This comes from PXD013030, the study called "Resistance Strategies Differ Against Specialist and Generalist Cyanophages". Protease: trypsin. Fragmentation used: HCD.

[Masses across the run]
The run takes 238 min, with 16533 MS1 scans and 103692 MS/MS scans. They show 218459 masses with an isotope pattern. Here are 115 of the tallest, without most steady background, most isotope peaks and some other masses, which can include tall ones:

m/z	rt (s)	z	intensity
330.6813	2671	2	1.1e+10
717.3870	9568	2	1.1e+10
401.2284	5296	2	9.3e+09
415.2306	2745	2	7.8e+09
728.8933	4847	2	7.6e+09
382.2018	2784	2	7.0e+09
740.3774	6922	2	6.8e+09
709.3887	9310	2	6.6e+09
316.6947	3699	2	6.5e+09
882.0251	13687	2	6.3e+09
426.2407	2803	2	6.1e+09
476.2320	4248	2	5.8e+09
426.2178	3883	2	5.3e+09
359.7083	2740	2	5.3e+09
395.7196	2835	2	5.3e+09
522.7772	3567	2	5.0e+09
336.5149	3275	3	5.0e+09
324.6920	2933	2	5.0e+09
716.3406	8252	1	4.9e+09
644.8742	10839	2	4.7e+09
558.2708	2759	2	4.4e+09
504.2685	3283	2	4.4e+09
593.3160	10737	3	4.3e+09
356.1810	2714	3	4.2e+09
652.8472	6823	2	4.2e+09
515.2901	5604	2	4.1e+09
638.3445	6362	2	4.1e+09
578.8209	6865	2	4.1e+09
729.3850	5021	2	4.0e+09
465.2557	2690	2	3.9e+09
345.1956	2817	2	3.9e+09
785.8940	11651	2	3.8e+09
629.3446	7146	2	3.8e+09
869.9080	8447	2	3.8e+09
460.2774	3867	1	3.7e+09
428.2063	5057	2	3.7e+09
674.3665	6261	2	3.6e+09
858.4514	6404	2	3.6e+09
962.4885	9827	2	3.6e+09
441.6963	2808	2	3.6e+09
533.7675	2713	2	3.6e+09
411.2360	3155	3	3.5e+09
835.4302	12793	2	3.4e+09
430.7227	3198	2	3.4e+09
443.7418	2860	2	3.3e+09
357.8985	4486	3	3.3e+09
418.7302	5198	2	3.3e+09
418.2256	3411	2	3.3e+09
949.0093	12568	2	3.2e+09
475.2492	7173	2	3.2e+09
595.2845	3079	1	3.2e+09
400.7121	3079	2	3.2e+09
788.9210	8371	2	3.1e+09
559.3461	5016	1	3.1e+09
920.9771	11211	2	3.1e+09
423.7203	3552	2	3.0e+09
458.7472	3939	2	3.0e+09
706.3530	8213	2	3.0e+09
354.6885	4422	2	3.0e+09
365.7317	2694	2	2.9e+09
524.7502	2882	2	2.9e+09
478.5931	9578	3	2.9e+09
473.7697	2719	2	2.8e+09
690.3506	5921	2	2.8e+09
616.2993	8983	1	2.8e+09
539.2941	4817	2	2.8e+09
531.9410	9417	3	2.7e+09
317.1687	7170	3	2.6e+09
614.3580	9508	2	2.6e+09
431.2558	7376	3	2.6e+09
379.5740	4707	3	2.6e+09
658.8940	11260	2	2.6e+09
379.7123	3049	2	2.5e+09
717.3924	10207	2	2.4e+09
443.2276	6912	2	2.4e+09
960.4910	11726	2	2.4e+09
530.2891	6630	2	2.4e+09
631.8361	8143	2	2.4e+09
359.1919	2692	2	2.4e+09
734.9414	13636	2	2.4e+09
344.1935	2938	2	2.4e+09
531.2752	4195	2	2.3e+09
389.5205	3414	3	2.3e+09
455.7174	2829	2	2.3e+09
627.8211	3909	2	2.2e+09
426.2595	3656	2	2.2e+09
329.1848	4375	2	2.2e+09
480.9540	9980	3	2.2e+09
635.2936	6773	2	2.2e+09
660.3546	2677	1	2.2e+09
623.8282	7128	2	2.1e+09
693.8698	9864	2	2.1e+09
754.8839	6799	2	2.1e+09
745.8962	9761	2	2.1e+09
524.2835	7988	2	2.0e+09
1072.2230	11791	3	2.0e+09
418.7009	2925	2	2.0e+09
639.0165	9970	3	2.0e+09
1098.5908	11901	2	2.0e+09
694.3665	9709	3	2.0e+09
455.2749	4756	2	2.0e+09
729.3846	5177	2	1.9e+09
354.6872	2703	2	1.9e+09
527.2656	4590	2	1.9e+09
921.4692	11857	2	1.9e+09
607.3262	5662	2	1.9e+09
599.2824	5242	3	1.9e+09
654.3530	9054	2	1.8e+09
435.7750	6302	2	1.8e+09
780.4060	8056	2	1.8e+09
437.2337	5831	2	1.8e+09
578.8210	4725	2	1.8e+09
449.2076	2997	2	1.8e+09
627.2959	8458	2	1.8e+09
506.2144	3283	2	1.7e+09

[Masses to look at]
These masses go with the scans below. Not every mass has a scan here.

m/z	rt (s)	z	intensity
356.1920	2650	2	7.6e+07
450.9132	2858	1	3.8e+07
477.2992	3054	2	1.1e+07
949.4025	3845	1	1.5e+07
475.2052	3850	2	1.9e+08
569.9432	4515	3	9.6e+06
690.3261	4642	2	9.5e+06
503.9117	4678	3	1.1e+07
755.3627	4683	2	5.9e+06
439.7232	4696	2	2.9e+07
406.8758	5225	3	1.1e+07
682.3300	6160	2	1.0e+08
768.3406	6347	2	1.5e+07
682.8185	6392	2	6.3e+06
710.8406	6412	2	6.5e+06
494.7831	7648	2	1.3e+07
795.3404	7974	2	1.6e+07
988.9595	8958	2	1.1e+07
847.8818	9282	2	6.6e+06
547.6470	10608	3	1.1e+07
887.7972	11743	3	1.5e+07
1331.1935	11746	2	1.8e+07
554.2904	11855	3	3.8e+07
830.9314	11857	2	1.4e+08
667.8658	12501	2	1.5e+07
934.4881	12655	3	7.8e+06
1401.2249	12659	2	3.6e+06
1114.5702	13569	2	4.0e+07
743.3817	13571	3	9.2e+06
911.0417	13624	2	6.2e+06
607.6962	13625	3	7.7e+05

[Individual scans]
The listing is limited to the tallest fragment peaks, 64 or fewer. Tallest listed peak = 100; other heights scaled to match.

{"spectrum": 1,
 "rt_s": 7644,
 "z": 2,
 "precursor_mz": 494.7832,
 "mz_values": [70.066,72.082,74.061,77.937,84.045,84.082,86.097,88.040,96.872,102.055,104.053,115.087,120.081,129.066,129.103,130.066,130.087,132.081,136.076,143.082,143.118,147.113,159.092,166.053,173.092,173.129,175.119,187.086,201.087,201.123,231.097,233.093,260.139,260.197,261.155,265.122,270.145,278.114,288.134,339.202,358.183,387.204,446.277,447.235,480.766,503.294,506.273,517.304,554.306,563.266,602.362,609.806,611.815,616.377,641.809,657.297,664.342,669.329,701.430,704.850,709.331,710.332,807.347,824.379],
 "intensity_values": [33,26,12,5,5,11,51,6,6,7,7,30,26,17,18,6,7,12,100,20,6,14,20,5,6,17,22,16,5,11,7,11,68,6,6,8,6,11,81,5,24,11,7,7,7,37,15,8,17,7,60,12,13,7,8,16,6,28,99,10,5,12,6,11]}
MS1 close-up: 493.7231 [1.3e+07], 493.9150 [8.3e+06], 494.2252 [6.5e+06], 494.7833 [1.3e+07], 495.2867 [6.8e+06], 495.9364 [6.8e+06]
Proposed sequence: TWVVGSAIR (0.99)
Peak assignments: imm V (72.082), a1 (74.061), imm L/I (86.097), imm W (159.092), y1 (175.119), a2 (260.139), b2 (288.134), b3 (387.204), y4 (446.277), y5 (503.294), y6 (602.362), y7 (701.430)

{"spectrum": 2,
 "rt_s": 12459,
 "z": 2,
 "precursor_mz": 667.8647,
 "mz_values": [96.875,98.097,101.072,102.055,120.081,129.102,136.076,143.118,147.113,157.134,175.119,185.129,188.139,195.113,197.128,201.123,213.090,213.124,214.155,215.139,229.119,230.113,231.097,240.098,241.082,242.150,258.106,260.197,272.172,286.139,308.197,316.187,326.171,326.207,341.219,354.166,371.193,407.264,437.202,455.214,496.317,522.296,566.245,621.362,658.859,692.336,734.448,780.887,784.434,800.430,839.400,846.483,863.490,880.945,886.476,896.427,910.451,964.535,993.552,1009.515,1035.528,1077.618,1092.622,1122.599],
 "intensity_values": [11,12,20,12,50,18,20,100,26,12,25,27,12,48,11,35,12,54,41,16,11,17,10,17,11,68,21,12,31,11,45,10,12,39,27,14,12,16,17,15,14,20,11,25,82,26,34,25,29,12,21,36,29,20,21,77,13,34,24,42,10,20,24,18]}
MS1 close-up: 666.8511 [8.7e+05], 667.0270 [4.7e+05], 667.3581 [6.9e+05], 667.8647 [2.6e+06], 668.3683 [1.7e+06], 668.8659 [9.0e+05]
Proposed sequence: QELTEIVDFLK (0.99)
Peak assignments: a1 (101.072), imm E (102.055), imm F (120.081), y1-H2O (129.102), y1 (147.113), a2 (230.113), b2-H2O (240.098), b2-NH3 (241.082), b2 (258.106), y2 (260.197), b3-NH3 (354.166), b3 (371.193), y3 (407.264), b4-NH3 (455.214), y4 (522.296), y5 (621.362), parent-H2O²⁺ (658.859), y6 (734.448), y7 (863.490), b8-H2O (910.451), y8 (964.535), y9 (1077.618)

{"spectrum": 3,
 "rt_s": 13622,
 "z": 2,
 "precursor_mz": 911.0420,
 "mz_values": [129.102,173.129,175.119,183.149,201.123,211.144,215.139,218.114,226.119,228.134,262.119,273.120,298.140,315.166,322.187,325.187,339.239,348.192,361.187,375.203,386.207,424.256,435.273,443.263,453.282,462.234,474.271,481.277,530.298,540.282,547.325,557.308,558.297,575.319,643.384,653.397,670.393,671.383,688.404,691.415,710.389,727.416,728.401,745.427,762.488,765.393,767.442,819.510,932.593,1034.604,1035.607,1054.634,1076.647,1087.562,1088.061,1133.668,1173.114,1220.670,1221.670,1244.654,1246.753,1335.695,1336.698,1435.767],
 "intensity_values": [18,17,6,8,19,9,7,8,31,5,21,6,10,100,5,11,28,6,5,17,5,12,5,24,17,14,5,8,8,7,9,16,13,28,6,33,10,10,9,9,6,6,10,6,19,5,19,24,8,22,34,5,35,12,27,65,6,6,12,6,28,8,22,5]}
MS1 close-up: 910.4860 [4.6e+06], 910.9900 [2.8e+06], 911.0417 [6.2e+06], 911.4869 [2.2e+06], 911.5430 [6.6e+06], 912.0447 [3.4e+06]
Proposed sequence: TVFNLLGPLVNPLKPQA (0.99)
Peak assignments: a2 (173.129), int. PL-CO (183.149), b2 (201.123), int. PL (211.144), y2 (218.114), int. PQ (226.119), int. NL (228.134), int. FN (262.119), y3-NH3 (298.140), y3 (315.166), int. NPL (325.187), int. PLK (339.239), b3 (348.192), int. VFN (361.187), int. FNL (375.203), int. PLVN (424.256), y4 (443.263), int. NPLK (453.282), b4 (462.234), int. VFNL (474.271), a5 (547.325), b5-H2O (557.308), b5-NH3 (558.297), b5 (575.319), y6 (653.397), b6-H2O (670.393), b6-NH3 (671.383), b6 (688.404), b7-H2O (727.416), b7-NH3 (728.401), b7 (745.427), y7 (767.442), b10 (1054.634), y10 (1076.647), y11 (1133.668), y12 (1246.753)

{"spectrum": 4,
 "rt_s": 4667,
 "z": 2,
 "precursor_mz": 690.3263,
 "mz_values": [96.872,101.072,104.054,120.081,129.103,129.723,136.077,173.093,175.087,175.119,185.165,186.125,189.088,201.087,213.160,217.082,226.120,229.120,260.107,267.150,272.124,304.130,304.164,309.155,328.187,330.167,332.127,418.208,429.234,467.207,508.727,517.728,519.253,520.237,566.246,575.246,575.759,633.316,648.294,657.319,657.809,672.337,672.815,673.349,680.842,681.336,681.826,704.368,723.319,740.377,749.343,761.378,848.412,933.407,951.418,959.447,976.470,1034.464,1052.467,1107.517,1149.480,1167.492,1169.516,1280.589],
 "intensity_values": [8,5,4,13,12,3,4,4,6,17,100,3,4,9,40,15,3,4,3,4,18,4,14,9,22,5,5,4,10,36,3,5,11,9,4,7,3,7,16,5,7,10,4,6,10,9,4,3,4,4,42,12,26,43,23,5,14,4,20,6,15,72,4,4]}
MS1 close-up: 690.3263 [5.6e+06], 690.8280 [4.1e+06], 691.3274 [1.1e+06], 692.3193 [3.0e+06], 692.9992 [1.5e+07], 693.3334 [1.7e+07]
Proposed sequence: VIDTW(ox)TETNER (0.90)
Peak assignments: y1 (175.119), a2 (185.165), int. DT-CO (189.088), b2 (213.160), int. DT (217.082), int. ID (229.120), int. TW(ox) (304.130), y2 (304.164), b3 (328.187), int. IDT (330.167), y3 (418.208), b4 (429.234), y7-H2O²⁺ (467.207), y8-H2O²⁺ (517.728), y4 (519.253), y9-H2O²⁺ (575.246), y5 (648.294), y6 (749.343), y7-H2O (933.407), y7 (951.418), y8-H2O (1034.464), y8 (1052.467), y9-H2O (1149.480), y9 (1167.492)

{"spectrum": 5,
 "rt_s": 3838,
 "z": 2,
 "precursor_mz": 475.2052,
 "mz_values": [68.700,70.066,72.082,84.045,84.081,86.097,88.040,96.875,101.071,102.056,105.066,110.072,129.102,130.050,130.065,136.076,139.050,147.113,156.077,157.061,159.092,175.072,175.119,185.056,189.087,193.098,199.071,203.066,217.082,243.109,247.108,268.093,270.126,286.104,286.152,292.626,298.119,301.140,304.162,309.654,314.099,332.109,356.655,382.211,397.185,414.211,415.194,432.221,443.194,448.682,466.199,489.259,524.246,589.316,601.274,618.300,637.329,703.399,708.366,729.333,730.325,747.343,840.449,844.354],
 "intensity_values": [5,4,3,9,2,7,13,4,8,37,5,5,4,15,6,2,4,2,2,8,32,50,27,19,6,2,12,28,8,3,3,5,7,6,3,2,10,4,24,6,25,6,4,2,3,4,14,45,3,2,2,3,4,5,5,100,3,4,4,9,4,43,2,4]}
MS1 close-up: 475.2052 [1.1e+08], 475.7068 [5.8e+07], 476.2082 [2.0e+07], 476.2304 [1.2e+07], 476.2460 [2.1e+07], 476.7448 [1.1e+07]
Proposed sequence: DSEWQER (0.99)
Peak assignments: imm E-H2O (84.045), a1 (88.040), imm Q (101.071), imm E (102.056), imm W (159.092), a2 (175.072), y1 (175.119), b2-H2O (185.056), int. SE-CO (189.087), int. SE-H2O (199.071), b2 (203.066), int. SE (217.082), y2-H2O (286.152), y4-NH3²⁺ (301.140), y2 (304.162), y4²⁺ (309.654), b3-H2O (314.099), b3 (332.109), y3-H2O (414.211), y3-NH3 (415.194), y3 (432.221), parent-H2O²⁺ (466.199), y4-NH3 (601.274), y4 (618.300), y5-H2O (729.333), y5 (747.343)

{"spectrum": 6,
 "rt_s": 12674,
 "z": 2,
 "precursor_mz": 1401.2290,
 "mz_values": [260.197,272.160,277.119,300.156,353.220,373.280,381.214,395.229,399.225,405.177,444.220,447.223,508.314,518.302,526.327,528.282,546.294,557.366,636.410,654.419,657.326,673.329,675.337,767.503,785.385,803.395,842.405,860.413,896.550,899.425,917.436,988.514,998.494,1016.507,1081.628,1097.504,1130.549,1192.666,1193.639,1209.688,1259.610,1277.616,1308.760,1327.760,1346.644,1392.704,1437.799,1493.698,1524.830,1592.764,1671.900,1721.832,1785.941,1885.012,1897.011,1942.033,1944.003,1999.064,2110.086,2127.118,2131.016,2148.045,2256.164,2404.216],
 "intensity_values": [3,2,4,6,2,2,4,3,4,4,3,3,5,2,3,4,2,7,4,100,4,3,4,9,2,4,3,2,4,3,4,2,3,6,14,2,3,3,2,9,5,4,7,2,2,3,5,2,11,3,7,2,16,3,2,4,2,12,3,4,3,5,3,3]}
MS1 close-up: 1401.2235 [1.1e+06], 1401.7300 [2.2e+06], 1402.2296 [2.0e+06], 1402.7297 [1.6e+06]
Proposed sequence: EGLVFEQGGVNFSEVQGQELPPSILK (0.99)
Peak assignments: y2 (260.197), a3 (272.160), int. FE (277.119), b3 (300.156), y3 (373.280), b4-H2O (381.214), int. LPPS (395.229), b4 (399.225), int. FEQ (405.177), int. PPSIL (508.314), a5 (518.302), b5-H2O (528.282), b5 (546.294), y5 (557.366), y6-H2O (636.410), y6 (654.419), b6-H2O (657.326), b6 (675.337), y7 (767.503), b7-H2O (785.385), b7 (803.395), b8-H2O (842.405), b8 (860.413), y8 (896.550), b9-H2O (899.425), b9 (917.436), a10 (988.514), b10-H2O (998.494), b10 (1016.507), y10 (1081.628), b11 (1130.549), y11-NH3 (1192.666), y11 (1209.688), b12-H2O (1259.610), b12 (1277.616), y12 (1308.760), b13-H2O (1346.644), parent-NH3²⁺ (1392.704), y13 (1437.799), b14 (1493.698), y14 (1524.830), b15 (1592.764), y15 (1671.900), y16 (1785.941), y17 (1885.012), y18 (1942.033), y19 (1999.064), y20-NH3 (2110.086), y20 (2127.118), b20-NH3 (2131.016), b20 (2148.045), y21 (2256.164)

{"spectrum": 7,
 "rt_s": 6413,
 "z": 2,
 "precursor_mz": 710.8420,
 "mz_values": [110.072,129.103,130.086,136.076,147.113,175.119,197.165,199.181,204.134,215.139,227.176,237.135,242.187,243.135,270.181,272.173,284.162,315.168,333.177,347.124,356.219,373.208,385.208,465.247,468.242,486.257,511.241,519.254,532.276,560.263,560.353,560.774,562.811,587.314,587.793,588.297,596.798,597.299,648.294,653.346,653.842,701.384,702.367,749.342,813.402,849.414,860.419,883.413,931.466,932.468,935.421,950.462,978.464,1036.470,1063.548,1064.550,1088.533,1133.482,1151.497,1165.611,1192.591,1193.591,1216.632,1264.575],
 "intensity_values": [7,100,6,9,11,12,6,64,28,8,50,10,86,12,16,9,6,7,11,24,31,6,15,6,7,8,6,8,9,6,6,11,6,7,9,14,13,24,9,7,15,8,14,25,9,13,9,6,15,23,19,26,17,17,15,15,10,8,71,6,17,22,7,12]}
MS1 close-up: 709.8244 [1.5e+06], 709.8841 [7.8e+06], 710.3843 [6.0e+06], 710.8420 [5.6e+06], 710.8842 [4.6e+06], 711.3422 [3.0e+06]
Against scan 4, this peptide measures about 41.03 Da heavier. The peaks in common include that scan's y1, y4, y5 and y6.
Proposed sequence: (cam)-VIDTWTETNER (0.70)
Peak assignments: a1 (129.103), y1 (175.119), a2 (242.187), b2 (270.181), b3 (385.208), b4-H2O (468.242), b4 (486.257), y4 (519.254), y5 (648.294), y6 (749.342), y7 (935.421), y8 (1036.470), y9-H2O (1133.482), y9 (1151.497), y10 (1264.575)

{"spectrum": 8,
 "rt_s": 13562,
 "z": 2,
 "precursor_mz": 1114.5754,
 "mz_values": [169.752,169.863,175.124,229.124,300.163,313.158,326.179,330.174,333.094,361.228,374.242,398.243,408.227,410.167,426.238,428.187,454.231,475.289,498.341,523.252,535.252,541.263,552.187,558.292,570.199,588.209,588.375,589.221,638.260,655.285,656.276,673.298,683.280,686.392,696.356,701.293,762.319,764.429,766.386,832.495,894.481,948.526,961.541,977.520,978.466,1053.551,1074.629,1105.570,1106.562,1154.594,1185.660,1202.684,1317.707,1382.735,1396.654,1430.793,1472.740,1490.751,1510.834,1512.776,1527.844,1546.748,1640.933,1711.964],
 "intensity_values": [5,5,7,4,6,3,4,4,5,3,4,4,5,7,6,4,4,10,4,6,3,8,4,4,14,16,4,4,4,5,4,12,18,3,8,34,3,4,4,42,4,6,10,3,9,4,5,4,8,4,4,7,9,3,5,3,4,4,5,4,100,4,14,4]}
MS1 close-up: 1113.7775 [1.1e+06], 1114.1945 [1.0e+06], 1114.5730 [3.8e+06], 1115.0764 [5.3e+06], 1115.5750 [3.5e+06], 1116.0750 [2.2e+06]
Proposed sequence: C(cam)DGPSALPLDQLEPFLTQVK (0.90)
Peak assignments: y3 (374.242), int. PLDQ (454.231), y4 (475.289), b6-H2O (570.199), b6 (588.209), y5 (588.375), a7 (673.298), b7-H2O (683.280), int. PFLTQV (686.392), int. PLDQLE (696.356), b7 (701.293), y13²⁺ (764.429), y7 (832.495), y17²⁺ (948.526), y8 (961.541), y9 (1074.629), parent-H2O²⁺ (1105.570), y10-NH3 (1185.660), y10 (1202.684), y11 (1317.707), b13 (1396.654), y12 (1430.793), y13-NH3 (1510.834), y13 (1527.844), y14 (1640.933), y15 (1711.964)

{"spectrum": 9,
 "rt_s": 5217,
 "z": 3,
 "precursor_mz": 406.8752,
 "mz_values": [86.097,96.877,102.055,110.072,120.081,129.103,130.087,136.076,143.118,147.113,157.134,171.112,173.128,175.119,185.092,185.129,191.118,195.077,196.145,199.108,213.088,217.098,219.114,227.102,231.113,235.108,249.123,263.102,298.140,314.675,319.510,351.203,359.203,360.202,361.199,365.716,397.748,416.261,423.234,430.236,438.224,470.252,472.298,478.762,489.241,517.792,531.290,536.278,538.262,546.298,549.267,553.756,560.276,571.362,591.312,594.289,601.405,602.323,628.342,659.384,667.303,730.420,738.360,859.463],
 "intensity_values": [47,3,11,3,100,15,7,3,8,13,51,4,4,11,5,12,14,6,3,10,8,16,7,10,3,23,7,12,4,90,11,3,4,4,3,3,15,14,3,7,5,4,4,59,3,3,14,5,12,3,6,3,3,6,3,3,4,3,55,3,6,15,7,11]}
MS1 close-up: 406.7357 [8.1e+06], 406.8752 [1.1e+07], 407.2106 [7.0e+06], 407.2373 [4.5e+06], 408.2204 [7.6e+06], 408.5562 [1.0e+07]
Proposed sequence: FDPEAIRNEK (0.99)
Peak assignments: imm L/I (86.097), imm E (102.055), imm F (120.081), y1-H2O (129.103), y1-NH3 (130.087), y1 (147.113), a2 (235.108), b2 (263.102), int. PEA (298.140), y8³⁺ (319.510), y6²⁺ (365.716), y7²⁺ (430.236), y8-NH3²⁺ (470.252), y8²⁺ (478.762), y9²⁺ (536.278), y4 (546.298), y5 (659.384), y6 (730.420), y7 (859.463)

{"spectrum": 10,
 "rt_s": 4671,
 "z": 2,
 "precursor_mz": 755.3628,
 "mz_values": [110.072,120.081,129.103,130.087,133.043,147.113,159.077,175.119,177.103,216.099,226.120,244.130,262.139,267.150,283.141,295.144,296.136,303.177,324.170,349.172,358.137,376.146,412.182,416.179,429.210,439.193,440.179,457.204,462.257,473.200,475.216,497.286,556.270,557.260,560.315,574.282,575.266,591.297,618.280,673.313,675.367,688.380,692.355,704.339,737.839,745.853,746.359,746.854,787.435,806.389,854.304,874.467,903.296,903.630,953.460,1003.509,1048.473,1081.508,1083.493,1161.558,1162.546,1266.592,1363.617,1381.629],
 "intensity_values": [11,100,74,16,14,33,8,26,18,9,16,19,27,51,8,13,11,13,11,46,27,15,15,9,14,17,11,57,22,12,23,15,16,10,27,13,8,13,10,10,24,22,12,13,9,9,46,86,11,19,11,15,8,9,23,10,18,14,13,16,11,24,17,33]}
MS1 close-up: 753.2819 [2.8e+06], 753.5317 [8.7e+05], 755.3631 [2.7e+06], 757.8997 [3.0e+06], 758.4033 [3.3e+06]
Proposed sequence: KDGQQFSQELSDK (0.99)
Peak assignments: imm F (120.081), y1-H2O (129.103), y1-NH3 (130.087), y1 (147.113), int. SQ (216.099), b2-H2O (226.120), b2 (244.130), y2 (262.139), b3-H2O (283.141), y3 (349.172), b4-NH3 (412.182), b4 (429.210), y4 (462.257), y5 (591.297), b12-H2O²⁺ (673.313), b6 (704.339), parent-H2O²⁺ (746.359), parent-NH3²⁺ (746.854), y7 (806.389), y8 (953.460), b9 (1048.473), y9 (1081.508), b10 (1161.558), y11 (1266.592), b12 (1363.617), y12 (1381.629)

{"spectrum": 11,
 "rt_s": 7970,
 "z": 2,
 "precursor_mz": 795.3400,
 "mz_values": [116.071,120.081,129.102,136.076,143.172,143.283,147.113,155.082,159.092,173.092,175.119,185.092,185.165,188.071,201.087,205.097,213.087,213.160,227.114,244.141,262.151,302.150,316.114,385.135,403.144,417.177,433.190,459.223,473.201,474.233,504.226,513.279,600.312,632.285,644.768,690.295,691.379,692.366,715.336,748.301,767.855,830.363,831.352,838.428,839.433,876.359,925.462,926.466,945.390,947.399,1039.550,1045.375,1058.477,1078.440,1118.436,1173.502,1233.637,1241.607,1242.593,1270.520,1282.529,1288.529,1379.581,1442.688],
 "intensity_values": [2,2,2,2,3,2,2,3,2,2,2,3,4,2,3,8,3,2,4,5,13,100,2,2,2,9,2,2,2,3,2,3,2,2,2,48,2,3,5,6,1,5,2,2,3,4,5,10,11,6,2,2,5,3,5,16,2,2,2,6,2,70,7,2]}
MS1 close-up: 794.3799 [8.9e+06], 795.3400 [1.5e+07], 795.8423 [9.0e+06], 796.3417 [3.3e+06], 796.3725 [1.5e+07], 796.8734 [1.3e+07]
Proposed sequence: SRPTASDDDLDDPW (0.99)
Peak assignments: int. TA-H2O (155.082), imm W (159.092), int. TA (173.092), int. DP-CO (185.092), y1 (205.097), int. DP (213.087), b2-NH3 (227.114), b2 (244.141), y2 (302.150), y3 (417.177), b9²⁺ (473.201), b5 (513.279), b6 (600.312), b12²⁺ (644.768), b7 (715.336), b8 (830.363), b9 (945.390), b10 (1058.477), b11 (1173.502), b12-H2O (1270.520), b12 (1288.529)

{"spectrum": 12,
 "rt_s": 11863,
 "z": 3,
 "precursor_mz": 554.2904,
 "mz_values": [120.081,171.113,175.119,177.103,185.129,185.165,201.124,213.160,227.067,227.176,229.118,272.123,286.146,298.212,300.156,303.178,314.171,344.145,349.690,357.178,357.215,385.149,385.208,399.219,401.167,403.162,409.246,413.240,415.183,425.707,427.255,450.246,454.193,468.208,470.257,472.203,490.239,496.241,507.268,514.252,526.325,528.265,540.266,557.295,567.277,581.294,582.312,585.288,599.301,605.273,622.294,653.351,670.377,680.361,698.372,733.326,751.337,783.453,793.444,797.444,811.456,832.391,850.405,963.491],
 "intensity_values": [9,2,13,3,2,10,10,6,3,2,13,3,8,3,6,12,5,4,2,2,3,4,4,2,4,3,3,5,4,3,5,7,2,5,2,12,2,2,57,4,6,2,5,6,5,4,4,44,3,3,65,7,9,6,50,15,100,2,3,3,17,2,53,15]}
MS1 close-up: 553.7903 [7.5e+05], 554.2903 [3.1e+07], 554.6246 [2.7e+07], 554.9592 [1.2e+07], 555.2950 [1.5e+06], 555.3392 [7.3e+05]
Proposed sequence: IGDVEALLVEDGFQR (0.99)
Peak assignments: imm F (120.081), b2 (171.113), y1 (175.119), int. AL (185.129), int. LV-CO (185.165), int. VE-CO (201.124), int. LV (213.160), int. LL (227.176), int. VE (229.118), int. GDV (272.123), int. ALL (298.212), int. VEA (300.156), y2 (303.178), int. EAL (314.171), int. DVE (344.145), a4 (357.215), b4 (385.208), int. GDVE (401.167), int. VEAL (413.240), int. DVEA (415.183), y7²⁺ (425.707), int. EALL (427.255), y3 (450.246), y4-NH3 (490.239), b5-H2O (496.241), y4 (507.268), b5 (514.252), a6 (557.295), b6-H2O (567.277), b6 (585.288), y5-NH3 (605.273), y5 (622.294), a7 (670.377), b7-H2O (680.361), b7 (698.372), y6-H2O (733.326), y6 (751.337), b8-H2O (793.444), b8 (811.456), y7-H2O (832.391), y7 (850.405), y8 (963.491)

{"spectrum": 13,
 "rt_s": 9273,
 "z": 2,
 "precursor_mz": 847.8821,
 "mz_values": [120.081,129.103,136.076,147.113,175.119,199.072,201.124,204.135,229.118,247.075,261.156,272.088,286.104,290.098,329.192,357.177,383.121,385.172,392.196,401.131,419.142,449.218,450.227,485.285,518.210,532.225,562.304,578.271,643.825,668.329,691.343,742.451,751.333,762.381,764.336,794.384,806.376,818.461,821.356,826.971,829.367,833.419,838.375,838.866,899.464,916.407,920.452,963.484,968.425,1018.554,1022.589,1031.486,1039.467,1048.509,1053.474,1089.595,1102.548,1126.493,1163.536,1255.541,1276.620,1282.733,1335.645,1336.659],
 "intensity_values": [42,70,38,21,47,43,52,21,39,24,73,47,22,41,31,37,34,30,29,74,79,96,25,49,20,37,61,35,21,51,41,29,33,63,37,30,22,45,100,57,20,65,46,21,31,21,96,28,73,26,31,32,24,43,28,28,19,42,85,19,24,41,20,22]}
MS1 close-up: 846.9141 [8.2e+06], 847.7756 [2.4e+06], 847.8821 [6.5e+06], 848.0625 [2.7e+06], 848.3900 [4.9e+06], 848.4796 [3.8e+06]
Proposed sequence: (ac)-SSSDLDQSAAELGMGGK (0.99)
Peak assignments: y1-H2O (129.103), y1 (147.113), b2-H2O (199.072), y2 (204.135), y3 (261.156), int. SSD-H2O (272.088), b3-H2O (286.104), int. SSD (290.098), int. LDQ (357.177), y4 (392.196), b4-H2O (401.131), b4 (419.142), y5 (449.218), b5 (532.225), y6 (562.304), y7 (691.343), y8 (762.381), y9 (833.419), y10 (920.452), y11-NH3 (1031.486), y11 (1048.509), y12 (1163.536), y13 (1276.620)

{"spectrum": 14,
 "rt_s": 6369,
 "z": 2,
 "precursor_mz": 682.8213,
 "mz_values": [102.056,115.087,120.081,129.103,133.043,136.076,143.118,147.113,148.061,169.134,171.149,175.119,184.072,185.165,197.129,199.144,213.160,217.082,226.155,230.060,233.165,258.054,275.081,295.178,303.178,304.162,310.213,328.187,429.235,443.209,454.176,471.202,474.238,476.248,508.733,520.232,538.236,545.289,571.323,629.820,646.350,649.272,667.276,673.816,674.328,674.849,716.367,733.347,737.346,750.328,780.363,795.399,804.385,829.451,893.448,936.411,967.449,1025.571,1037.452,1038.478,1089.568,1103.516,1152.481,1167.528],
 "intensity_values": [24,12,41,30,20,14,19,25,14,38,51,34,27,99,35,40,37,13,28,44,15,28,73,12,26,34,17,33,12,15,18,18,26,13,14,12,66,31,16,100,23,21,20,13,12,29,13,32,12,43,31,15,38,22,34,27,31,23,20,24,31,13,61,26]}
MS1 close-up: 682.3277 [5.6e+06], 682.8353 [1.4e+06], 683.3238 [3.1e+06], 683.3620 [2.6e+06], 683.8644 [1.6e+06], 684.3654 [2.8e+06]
Relative to scan 4, this peptide measures about 15.01 Da lighter. Recurring here: that scan's b2, b3, b4, y1 and y2. Moved by the same mass: scan 4's y7 to 936.411, y8 to 1037.452, y9 to 1152.481.
Proposed sequence: VIDTWTETN(deam)ER (0.98)
Peak assignments: imm E (102.056), y1 (175.119), a2 (185.165), b2 (213.160), y2 (304.162), b3 (328.187), b4 (429.235), y4 (520.232), parent-H2O²⁺ (673.816), b6 (716.367), y6 (750.328), y7 (936.411), y8 (1037.452), y9 (1152.481)

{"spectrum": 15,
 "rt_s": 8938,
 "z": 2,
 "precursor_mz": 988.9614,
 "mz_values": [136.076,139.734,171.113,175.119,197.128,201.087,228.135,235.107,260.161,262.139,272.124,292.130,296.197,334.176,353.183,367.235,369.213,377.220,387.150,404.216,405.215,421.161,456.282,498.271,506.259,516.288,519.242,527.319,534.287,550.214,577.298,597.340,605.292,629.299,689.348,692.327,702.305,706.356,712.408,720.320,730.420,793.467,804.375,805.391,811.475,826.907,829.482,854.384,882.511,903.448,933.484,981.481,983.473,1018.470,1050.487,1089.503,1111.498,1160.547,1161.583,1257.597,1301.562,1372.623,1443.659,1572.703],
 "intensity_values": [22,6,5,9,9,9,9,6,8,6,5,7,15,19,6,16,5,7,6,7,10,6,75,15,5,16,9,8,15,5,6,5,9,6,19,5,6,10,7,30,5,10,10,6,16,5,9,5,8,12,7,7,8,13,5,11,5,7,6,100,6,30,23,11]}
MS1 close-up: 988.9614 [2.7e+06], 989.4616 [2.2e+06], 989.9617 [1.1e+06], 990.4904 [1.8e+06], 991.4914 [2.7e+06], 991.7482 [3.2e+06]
Proposed sequence: LGYAEADPAADVDGLDAADK (0.99)
Peak assignments: imm Y (136.076), b2 (171.113), int. AE (201.087), int. YA (235.107), y2 (262.139), int. AEA (272.124), int. GYA (292.130), b3 (334.176), a4 (377.220), int. AEAD (387.150), y4 (404.216), b4 (405.215), y5 (519.242), a6 (577.298), b6 (605.292), y13²⁺ (629.299), y7 (689.348), a7 (692.327), b7-H2O (702.305), b7 (720.320), y8 (804.375), y9 (903.448), y10 (1018.470), y11 (1089.503), y12 (1160.547), y13 (1257.597), y14 (1372.623), y15 (1443.659), y16 (1572.703)

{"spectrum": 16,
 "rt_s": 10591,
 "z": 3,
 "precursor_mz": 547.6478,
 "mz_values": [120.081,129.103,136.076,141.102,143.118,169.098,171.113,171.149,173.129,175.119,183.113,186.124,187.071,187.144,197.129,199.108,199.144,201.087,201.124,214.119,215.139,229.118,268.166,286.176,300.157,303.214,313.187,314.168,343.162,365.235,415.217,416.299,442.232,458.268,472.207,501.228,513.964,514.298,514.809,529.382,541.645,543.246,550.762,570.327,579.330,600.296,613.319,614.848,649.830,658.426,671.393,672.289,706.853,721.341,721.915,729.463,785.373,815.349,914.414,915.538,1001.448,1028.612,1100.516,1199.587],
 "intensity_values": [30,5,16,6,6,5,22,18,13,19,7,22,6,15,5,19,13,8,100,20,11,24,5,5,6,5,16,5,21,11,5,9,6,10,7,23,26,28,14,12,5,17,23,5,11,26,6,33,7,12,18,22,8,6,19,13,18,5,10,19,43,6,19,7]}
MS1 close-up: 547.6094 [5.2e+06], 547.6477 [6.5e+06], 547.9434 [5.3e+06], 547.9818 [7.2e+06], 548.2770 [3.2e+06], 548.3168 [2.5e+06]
Proposed sequence: TPTLAELGEAELLKR (0.99)
Peak assignments: a2 (171.113), y1 (175.119), b2 (199.108), int. TLA-H2O (268.166), int. TLA (286.176), b3 (300.157), y2 (303.214), y6²⁺ (365.235), int. TLAE (415.217), y3 (416.299), y8²⁺ (458.268), y14³⁺ (513.964), y14³⁺ isotope (514.298), y9²⁺ (514.809), y4 (529.382), parent-H2O³⁺ (541.645), y10-H2O²⁺ (570.327), y10²⁺ (579.330), b6 (613.319), y11²⁺ (614.848), y5 (658.426), y12²⁺ (671.393), y13²⁺ (721.915), y6 (729.463), y9 (1028.612)
Likely also present: DLNVVVSELEAC(cam)HR, charge 3, m/z 547.61; its peaks: b2 (229.118), b3 (343.162), b4 (442.232), y3 (472.207), y4 (543.246), y5 (672.289), y6 (785.373), y7 (914.414), y8 (1001.448), y9 (1100.516), y10 (1199.587)

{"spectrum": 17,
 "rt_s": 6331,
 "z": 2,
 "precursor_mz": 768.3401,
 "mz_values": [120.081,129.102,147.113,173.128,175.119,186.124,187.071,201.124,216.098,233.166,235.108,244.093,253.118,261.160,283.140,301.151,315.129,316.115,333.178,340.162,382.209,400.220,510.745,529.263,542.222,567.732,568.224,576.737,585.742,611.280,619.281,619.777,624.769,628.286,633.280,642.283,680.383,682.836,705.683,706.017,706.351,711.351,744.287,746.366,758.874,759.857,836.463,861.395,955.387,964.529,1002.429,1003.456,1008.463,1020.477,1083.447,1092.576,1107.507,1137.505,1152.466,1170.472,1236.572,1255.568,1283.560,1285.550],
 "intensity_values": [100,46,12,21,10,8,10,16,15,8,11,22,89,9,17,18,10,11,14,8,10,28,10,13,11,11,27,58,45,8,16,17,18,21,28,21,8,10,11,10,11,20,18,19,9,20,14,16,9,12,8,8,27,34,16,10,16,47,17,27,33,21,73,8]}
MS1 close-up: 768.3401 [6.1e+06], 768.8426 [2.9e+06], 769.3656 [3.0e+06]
Proposed sequence: GDGDQDRPNQSIFS (0.90)
Peak assignments: imm F (120.081), y2-H2O (235.108), y2 (253.118), int. PNQ (340.162), b10²⁺ (542.222), b11-H2O²⁺ (576.737), b11²⁺ (585.742), b12-H2O²⁺ (633.280), b12²⁺ (642.283), b7 (744.287), b9 (955.387), b10 (1083.447), b11-H2O (1152.466), b11 (1170.472), a12 (1255.568), b12 (1283.560)

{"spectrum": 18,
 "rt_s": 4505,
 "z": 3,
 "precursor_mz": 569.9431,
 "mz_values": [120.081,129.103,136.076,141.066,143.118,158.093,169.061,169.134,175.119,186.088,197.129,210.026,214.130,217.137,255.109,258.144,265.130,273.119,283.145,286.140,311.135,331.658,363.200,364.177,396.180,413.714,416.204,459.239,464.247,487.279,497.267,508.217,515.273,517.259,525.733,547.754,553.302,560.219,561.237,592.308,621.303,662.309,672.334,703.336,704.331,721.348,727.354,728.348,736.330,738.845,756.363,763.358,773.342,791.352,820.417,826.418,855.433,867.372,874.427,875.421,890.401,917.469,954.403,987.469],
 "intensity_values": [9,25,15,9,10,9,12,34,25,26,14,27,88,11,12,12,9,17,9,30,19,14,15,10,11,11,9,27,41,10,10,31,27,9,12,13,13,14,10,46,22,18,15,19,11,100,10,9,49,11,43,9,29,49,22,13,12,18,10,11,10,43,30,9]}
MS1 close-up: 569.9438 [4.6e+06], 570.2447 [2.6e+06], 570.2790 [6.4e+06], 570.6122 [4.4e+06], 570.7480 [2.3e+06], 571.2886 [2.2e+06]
Proposed sequence: RGW(ox)VM(ox)EPVEQTTSR (0.90)
Peak assignments: y1-NH3 (158.093), int. PV-CO (169.134), y1 (175.119), int. PV (197.129), b2 (214.130), b5²⁺ (331.658), y3 (363.200), b6²⁺ (396.180), b3 (416.204), y8²⁺ (459.239), y4 (464.247), a4 (487.279), b4-H2O (497.267), b4 (515.273), y5 (592.308), b5 (662.309), y6-H2O (703.336), y6 (721.348), b6-CH4SO (727.354), y12-H2O²⁺ (738.845), a6 (763.358), b6-H2O (773.342), b6 (791.352), y7 (820.417), y8 (917.469), b8 (987.469)

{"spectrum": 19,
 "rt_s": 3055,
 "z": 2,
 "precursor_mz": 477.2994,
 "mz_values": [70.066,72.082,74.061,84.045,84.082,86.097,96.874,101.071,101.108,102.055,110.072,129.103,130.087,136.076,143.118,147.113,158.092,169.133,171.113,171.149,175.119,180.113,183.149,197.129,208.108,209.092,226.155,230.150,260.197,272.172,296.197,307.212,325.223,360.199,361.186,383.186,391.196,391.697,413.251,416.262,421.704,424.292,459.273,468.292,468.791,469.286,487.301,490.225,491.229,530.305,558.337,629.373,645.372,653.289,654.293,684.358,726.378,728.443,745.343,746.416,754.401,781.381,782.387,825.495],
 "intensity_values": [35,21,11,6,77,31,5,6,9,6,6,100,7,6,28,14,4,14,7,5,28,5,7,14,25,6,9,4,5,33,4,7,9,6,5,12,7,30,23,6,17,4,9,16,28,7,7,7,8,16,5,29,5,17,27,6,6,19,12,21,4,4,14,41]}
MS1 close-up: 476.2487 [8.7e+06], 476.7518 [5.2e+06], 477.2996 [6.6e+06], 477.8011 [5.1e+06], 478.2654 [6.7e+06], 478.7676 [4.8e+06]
Proposed sequence: KPVVAVGQR (0.99)
Peak assignments: imm P (70.066), imm V (72.082), imm Q-NH3 (84.045), imm K-NH3 (84.082), imm Q (101.071), a1 (101.108), y1-NH3 (158.092), y1 (175.119), b2 (226.155), int. PVV (296.197), b3-H2O (307.212), b3 (325.223), y3 (360.199), y8²⁺ (413.251), b4 (424.292), parent-H2O²⁺ (468.292), y5 (530.305), y6 (629.373), y7 (728.443), y8 (825.495)

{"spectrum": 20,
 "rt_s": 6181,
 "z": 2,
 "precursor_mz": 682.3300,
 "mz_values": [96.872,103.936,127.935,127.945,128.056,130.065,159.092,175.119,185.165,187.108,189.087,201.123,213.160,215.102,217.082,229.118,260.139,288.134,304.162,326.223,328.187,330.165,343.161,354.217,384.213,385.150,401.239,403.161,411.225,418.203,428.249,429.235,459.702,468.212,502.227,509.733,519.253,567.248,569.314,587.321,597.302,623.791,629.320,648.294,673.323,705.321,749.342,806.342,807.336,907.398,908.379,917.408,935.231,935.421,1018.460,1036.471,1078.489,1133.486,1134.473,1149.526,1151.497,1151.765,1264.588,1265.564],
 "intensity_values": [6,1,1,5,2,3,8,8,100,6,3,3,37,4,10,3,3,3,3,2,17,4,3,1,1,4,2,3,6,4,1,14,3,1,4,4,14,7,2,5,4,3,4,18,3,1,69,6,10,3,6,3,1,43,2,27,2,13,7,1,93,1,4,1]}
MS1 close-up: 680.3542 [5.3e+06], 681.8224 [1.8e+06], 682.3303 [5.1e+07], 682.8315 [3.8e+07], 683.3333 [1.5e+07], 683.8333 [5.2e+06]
Compared with scan 14, this peptide measures about 0.98 Da lighter. Recurring here: scan 14's b2, b3, b4, y1 and y2. Moved by the same mass: scan 14's y4 to 519.253, y6 to 749.342, y7 to 935.421, y8 to 1036.471, y9 to 1151.497.
Proposed sequence: VIDTWTETNER (0.99)
Peak assignments: imm W (159.092), y1 (175.119), a2 (185.165), int. DT-CO (189.087), int. ID-CO (201.123), b2 (213.160), int. DT (217.082), int. ID (229.118), int. TW-CO (260.139), int. TW (288.134), y2 (304.162), b3 (328.187), int. IDT (330.165), int. DTW-H2O (385.150), a4 (401.239), int. DTW (403.161), b4-H2O (411.225), y3 (418.203), b4 (429.235), y7-NH3²⁺ (459.702), y7²⁺ (468.212), y4-NH3 (502.227), y8-H2O²⁺ (509.733), y4 (519.253), y9-H2O²⁺ (567.248), b5-H2O (597.302), y10-H2O²⁺ (623.791), y5 (648.294), parent-H2O²⁺ (673.323), y6 (749.342), y7-H2O (917.408), y7 (935.421), y8-H2O (1018.460), y8 (1036.471), y9-H2O (1133.486), y9-NH3 (1134.473), y9 (1151.497), y10 (1264.588)

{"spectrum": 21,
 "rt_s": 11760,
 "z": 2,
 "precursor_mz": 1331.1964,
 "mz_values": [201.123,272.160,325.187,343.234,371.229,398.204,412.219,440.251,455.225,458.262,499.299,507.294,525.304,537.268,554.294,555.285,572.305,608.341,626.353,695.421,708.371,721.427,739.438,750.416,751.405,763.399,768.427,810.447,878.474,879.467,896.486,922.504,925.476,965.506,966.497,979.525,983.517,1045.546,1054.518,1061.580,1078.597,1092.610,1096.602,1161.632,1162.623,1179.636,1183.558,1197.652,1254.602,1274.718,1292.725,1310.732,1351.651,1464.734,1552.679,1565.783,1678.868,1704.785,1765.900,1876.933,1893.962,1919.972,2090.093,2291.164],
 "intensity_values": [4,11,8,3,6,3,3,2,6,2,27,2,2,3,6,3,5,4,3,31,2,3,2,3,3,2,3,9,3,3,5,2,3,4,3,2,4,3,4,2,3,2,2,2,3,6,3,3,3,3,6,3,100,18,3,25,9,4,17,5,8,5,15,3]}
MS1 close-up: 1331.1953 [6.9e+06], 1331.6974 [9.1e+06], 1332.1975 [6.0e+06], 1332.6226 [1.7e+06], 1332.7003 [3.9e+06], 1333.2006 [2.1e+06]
Proposed sequence: SIAVSNPVQSLTLPAEEDDPVPNLR (0.99)
Peak assignments: b2 (201.123), b3 (272.160), int. PVQ (325.187), a4 (343.234), b4 (371.229), int. VSNP (398.204), int. PVQS (412.219), b5-H2O (440.251), b5 (458.262), y4 (499.299), int. PVQSL (525.304), b6-H2O (554.294), b6 (572.305), int. PVQSLT (626.353), y6 (695.421), b8-H2O (750.416), b8-NH3 (751.405), b8 (768.427), y7 (810.447), b9-H2O (878.474), b9-NH3 (879.467), b9 (896.486), y8 (925.476), b10-H2O (965.506), b10-NH3 (966.497), b10 (983.517), y19²⁺ (1045.546), y9 (1054.518), b11-H2O (1078.597), b11 (1096.602), b12-H2O (1179.636), y10 (1183.558), b12 (1197.652), y11 (1254.602), b13-H2O (1292.725), b13 (1310.732), y12 (1351.651), y13 (1464.734), y14 (1565.783), y15 (1678.868), y16 (1765.900), y17-NH3 (1876.933), y17 (1893.962), y19 (2090.093), y21 (2291.164)

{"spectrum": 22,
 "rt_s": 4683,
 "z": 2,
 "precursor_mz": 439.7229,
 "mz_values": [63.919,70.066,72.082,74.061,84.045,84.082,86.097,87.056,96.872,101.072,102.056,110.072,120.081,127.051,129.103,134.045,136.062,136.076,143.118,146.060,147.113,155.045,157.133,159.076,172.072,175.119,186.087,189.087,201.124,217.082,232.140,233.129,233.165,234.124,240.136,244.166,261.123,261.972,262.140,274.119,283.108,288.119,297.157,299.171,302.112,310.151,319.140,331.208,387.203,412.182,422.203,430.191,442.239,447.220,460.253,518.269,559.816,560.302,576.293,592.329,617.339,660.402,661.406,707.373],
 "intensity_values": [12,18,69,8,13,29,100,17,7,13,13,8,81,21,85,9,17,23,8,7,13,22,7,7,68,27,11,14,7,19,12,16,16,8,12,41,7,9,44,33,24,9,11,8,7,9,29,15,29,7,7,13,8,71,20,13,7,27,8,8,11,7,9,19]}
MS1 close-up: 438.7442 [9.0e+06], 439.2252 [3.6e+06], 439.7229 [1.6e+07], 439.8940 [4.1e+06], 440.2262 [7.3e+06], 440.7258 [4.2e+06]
Proposed sequence: GNFLGQKD (0.98)
Peak assignments: imm Q-NH3 (84.045), imm K-NH3 (84.082), imm L/I (86.097), imm N (87.056), imm Q (101.072), imm F (120.081), y1 (134.045), b2-NH3 (155.045), b2 (172.072), y2 (262.140), int. LGQ (299.171), b3-NH3 (302.112), b3 (319.140), y4-NH3 (430.191), y4 (447.220), y5 (560.302), y6 (707.373)

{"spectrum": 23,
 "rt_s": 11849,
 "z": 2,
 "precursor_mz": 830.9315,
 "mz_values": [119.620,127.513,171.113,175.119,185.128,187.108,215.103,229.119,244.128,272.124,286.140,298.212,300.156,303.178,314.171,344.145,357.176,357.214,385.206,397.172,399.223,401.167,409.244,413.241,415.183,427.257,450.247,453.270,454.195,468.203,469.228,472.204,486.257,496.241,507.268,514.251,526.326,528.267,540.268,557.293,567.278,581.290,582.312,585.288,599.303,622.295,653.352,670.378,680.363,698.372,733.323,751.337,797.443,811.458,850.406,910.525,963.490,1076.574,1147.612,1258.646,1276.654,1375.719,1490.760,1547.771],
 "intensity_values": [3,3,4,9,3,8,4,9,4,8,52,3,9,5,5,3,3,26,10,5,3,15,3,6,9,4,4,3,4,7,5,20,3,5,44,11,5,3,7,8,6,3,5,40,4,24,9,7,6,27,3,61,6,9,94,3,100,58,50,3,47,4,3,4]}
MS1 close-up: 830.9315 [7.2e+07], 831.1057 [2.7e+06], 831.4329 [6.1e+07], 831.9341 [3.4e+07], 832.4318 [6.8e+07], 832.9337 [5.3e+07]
Same neutral mass as scan 12, at another charge and at about the same time. The peaks in common include that scan's y1, y2, y3, y4, y5, y6, y7 and y8.
Proposed sequence: IGDVEALLVEDGFQR (0.99)
Peak assignments: b2 (171.113), y1 (175.119), int. AL (185.128), int. DV-CO (187.108), int. DV (215.103), int. VE (229.119), int. GDV (272.124), b3 (286.140), int. ALL (298.212), int. VEA (300.156), y2 (303.178), int. EAL (314.171), int. DVE (344.145), a4 (357.214), b4 (385.206), int. GDVE (401.167), int. VEAL (413.241), int. DVEA (415.183), int. EALL (427.257), y3 (450.247), a5 (486.257), b5-H2O (496.241), y4 (507.268), b5 (514.251), a6 (557.293), b6-H2O (567.278), b6 (585.288), y5 (622.295), a7 (670.378), b7-H2O (680.363), b7 (698.372), y6-H2O (733.323), y6 (751.337), b8 (811.458), y7 (850.406), b9 (910.525), y8 (963.490), y9 (1076.574), y10 (1147.612), y11-H2O (1258.646), y11 (1276.654), y12 (1375.719), y13 (1490.760), y14 (1547.771)

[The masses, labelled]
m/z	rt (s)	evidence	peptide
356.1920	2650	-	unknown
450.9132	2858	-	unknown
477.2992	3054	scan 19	KPVVAVGQR
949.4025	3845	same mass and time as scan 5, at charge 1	DSEWQER
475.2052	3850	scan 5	DSEWQER
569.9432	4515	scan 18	RGW(ox)VM(ox)EPVEQTTSR
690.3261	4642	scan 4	VIDTW(ox)TETNER
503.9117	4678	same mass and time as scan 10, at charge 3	KDGQQFSQELSDK
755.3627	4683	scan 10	KDGQQFSQELSDK
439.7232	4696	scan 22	GNFLGQKD
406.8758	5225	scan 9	FDPEAIRNEK
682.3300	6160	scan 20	VIDTWTETNER
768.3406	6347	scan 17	GDGDQDRPNQSIFS
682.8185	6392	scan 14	VIDTWTETN(deam)ER
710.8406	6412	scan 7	(cam)-VIDTWTETNER (uncertain)
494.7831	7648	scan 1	TWVVGSAIR
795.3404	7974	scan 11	SRPTASDDDLDDPW
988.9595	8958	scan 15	LGYAEADPAADVDGLDAADK
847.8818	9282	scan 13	(ac)-SSSDLDQSAAELGMGGK
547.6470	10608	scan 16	TPTLAELGEAELLKR
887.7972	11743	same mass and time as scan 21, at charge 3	SIAVSNPVQSLTLPAEEDDPVPNLR
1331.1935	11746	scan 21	SIAVSNPVQSLTLPAEEDDPVPNLR
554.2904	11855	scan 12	IGDVEALLVEDGFQR
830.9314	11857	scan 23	IGDVEALLVEDGFQR
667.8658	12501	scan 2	QELTEIVDFLK
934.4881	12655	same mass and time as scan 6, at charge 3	EGLVFEQGGVNFSEVQGQELPPSILK
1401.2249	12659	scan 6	EGLVFEQGGVNFSEVQGQELPPSILK
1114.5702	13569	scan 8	C(cam)DGPSALPLDQLEPFLTQVK
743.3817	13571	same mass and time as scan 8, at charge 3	C(cam)DGPSALPLDQLEPFLTQVK
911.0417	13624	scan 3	TVFNLLGPLVNPLKPQA
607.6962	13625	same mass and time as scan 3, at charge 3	TVFNLLGPLVNPLKPQA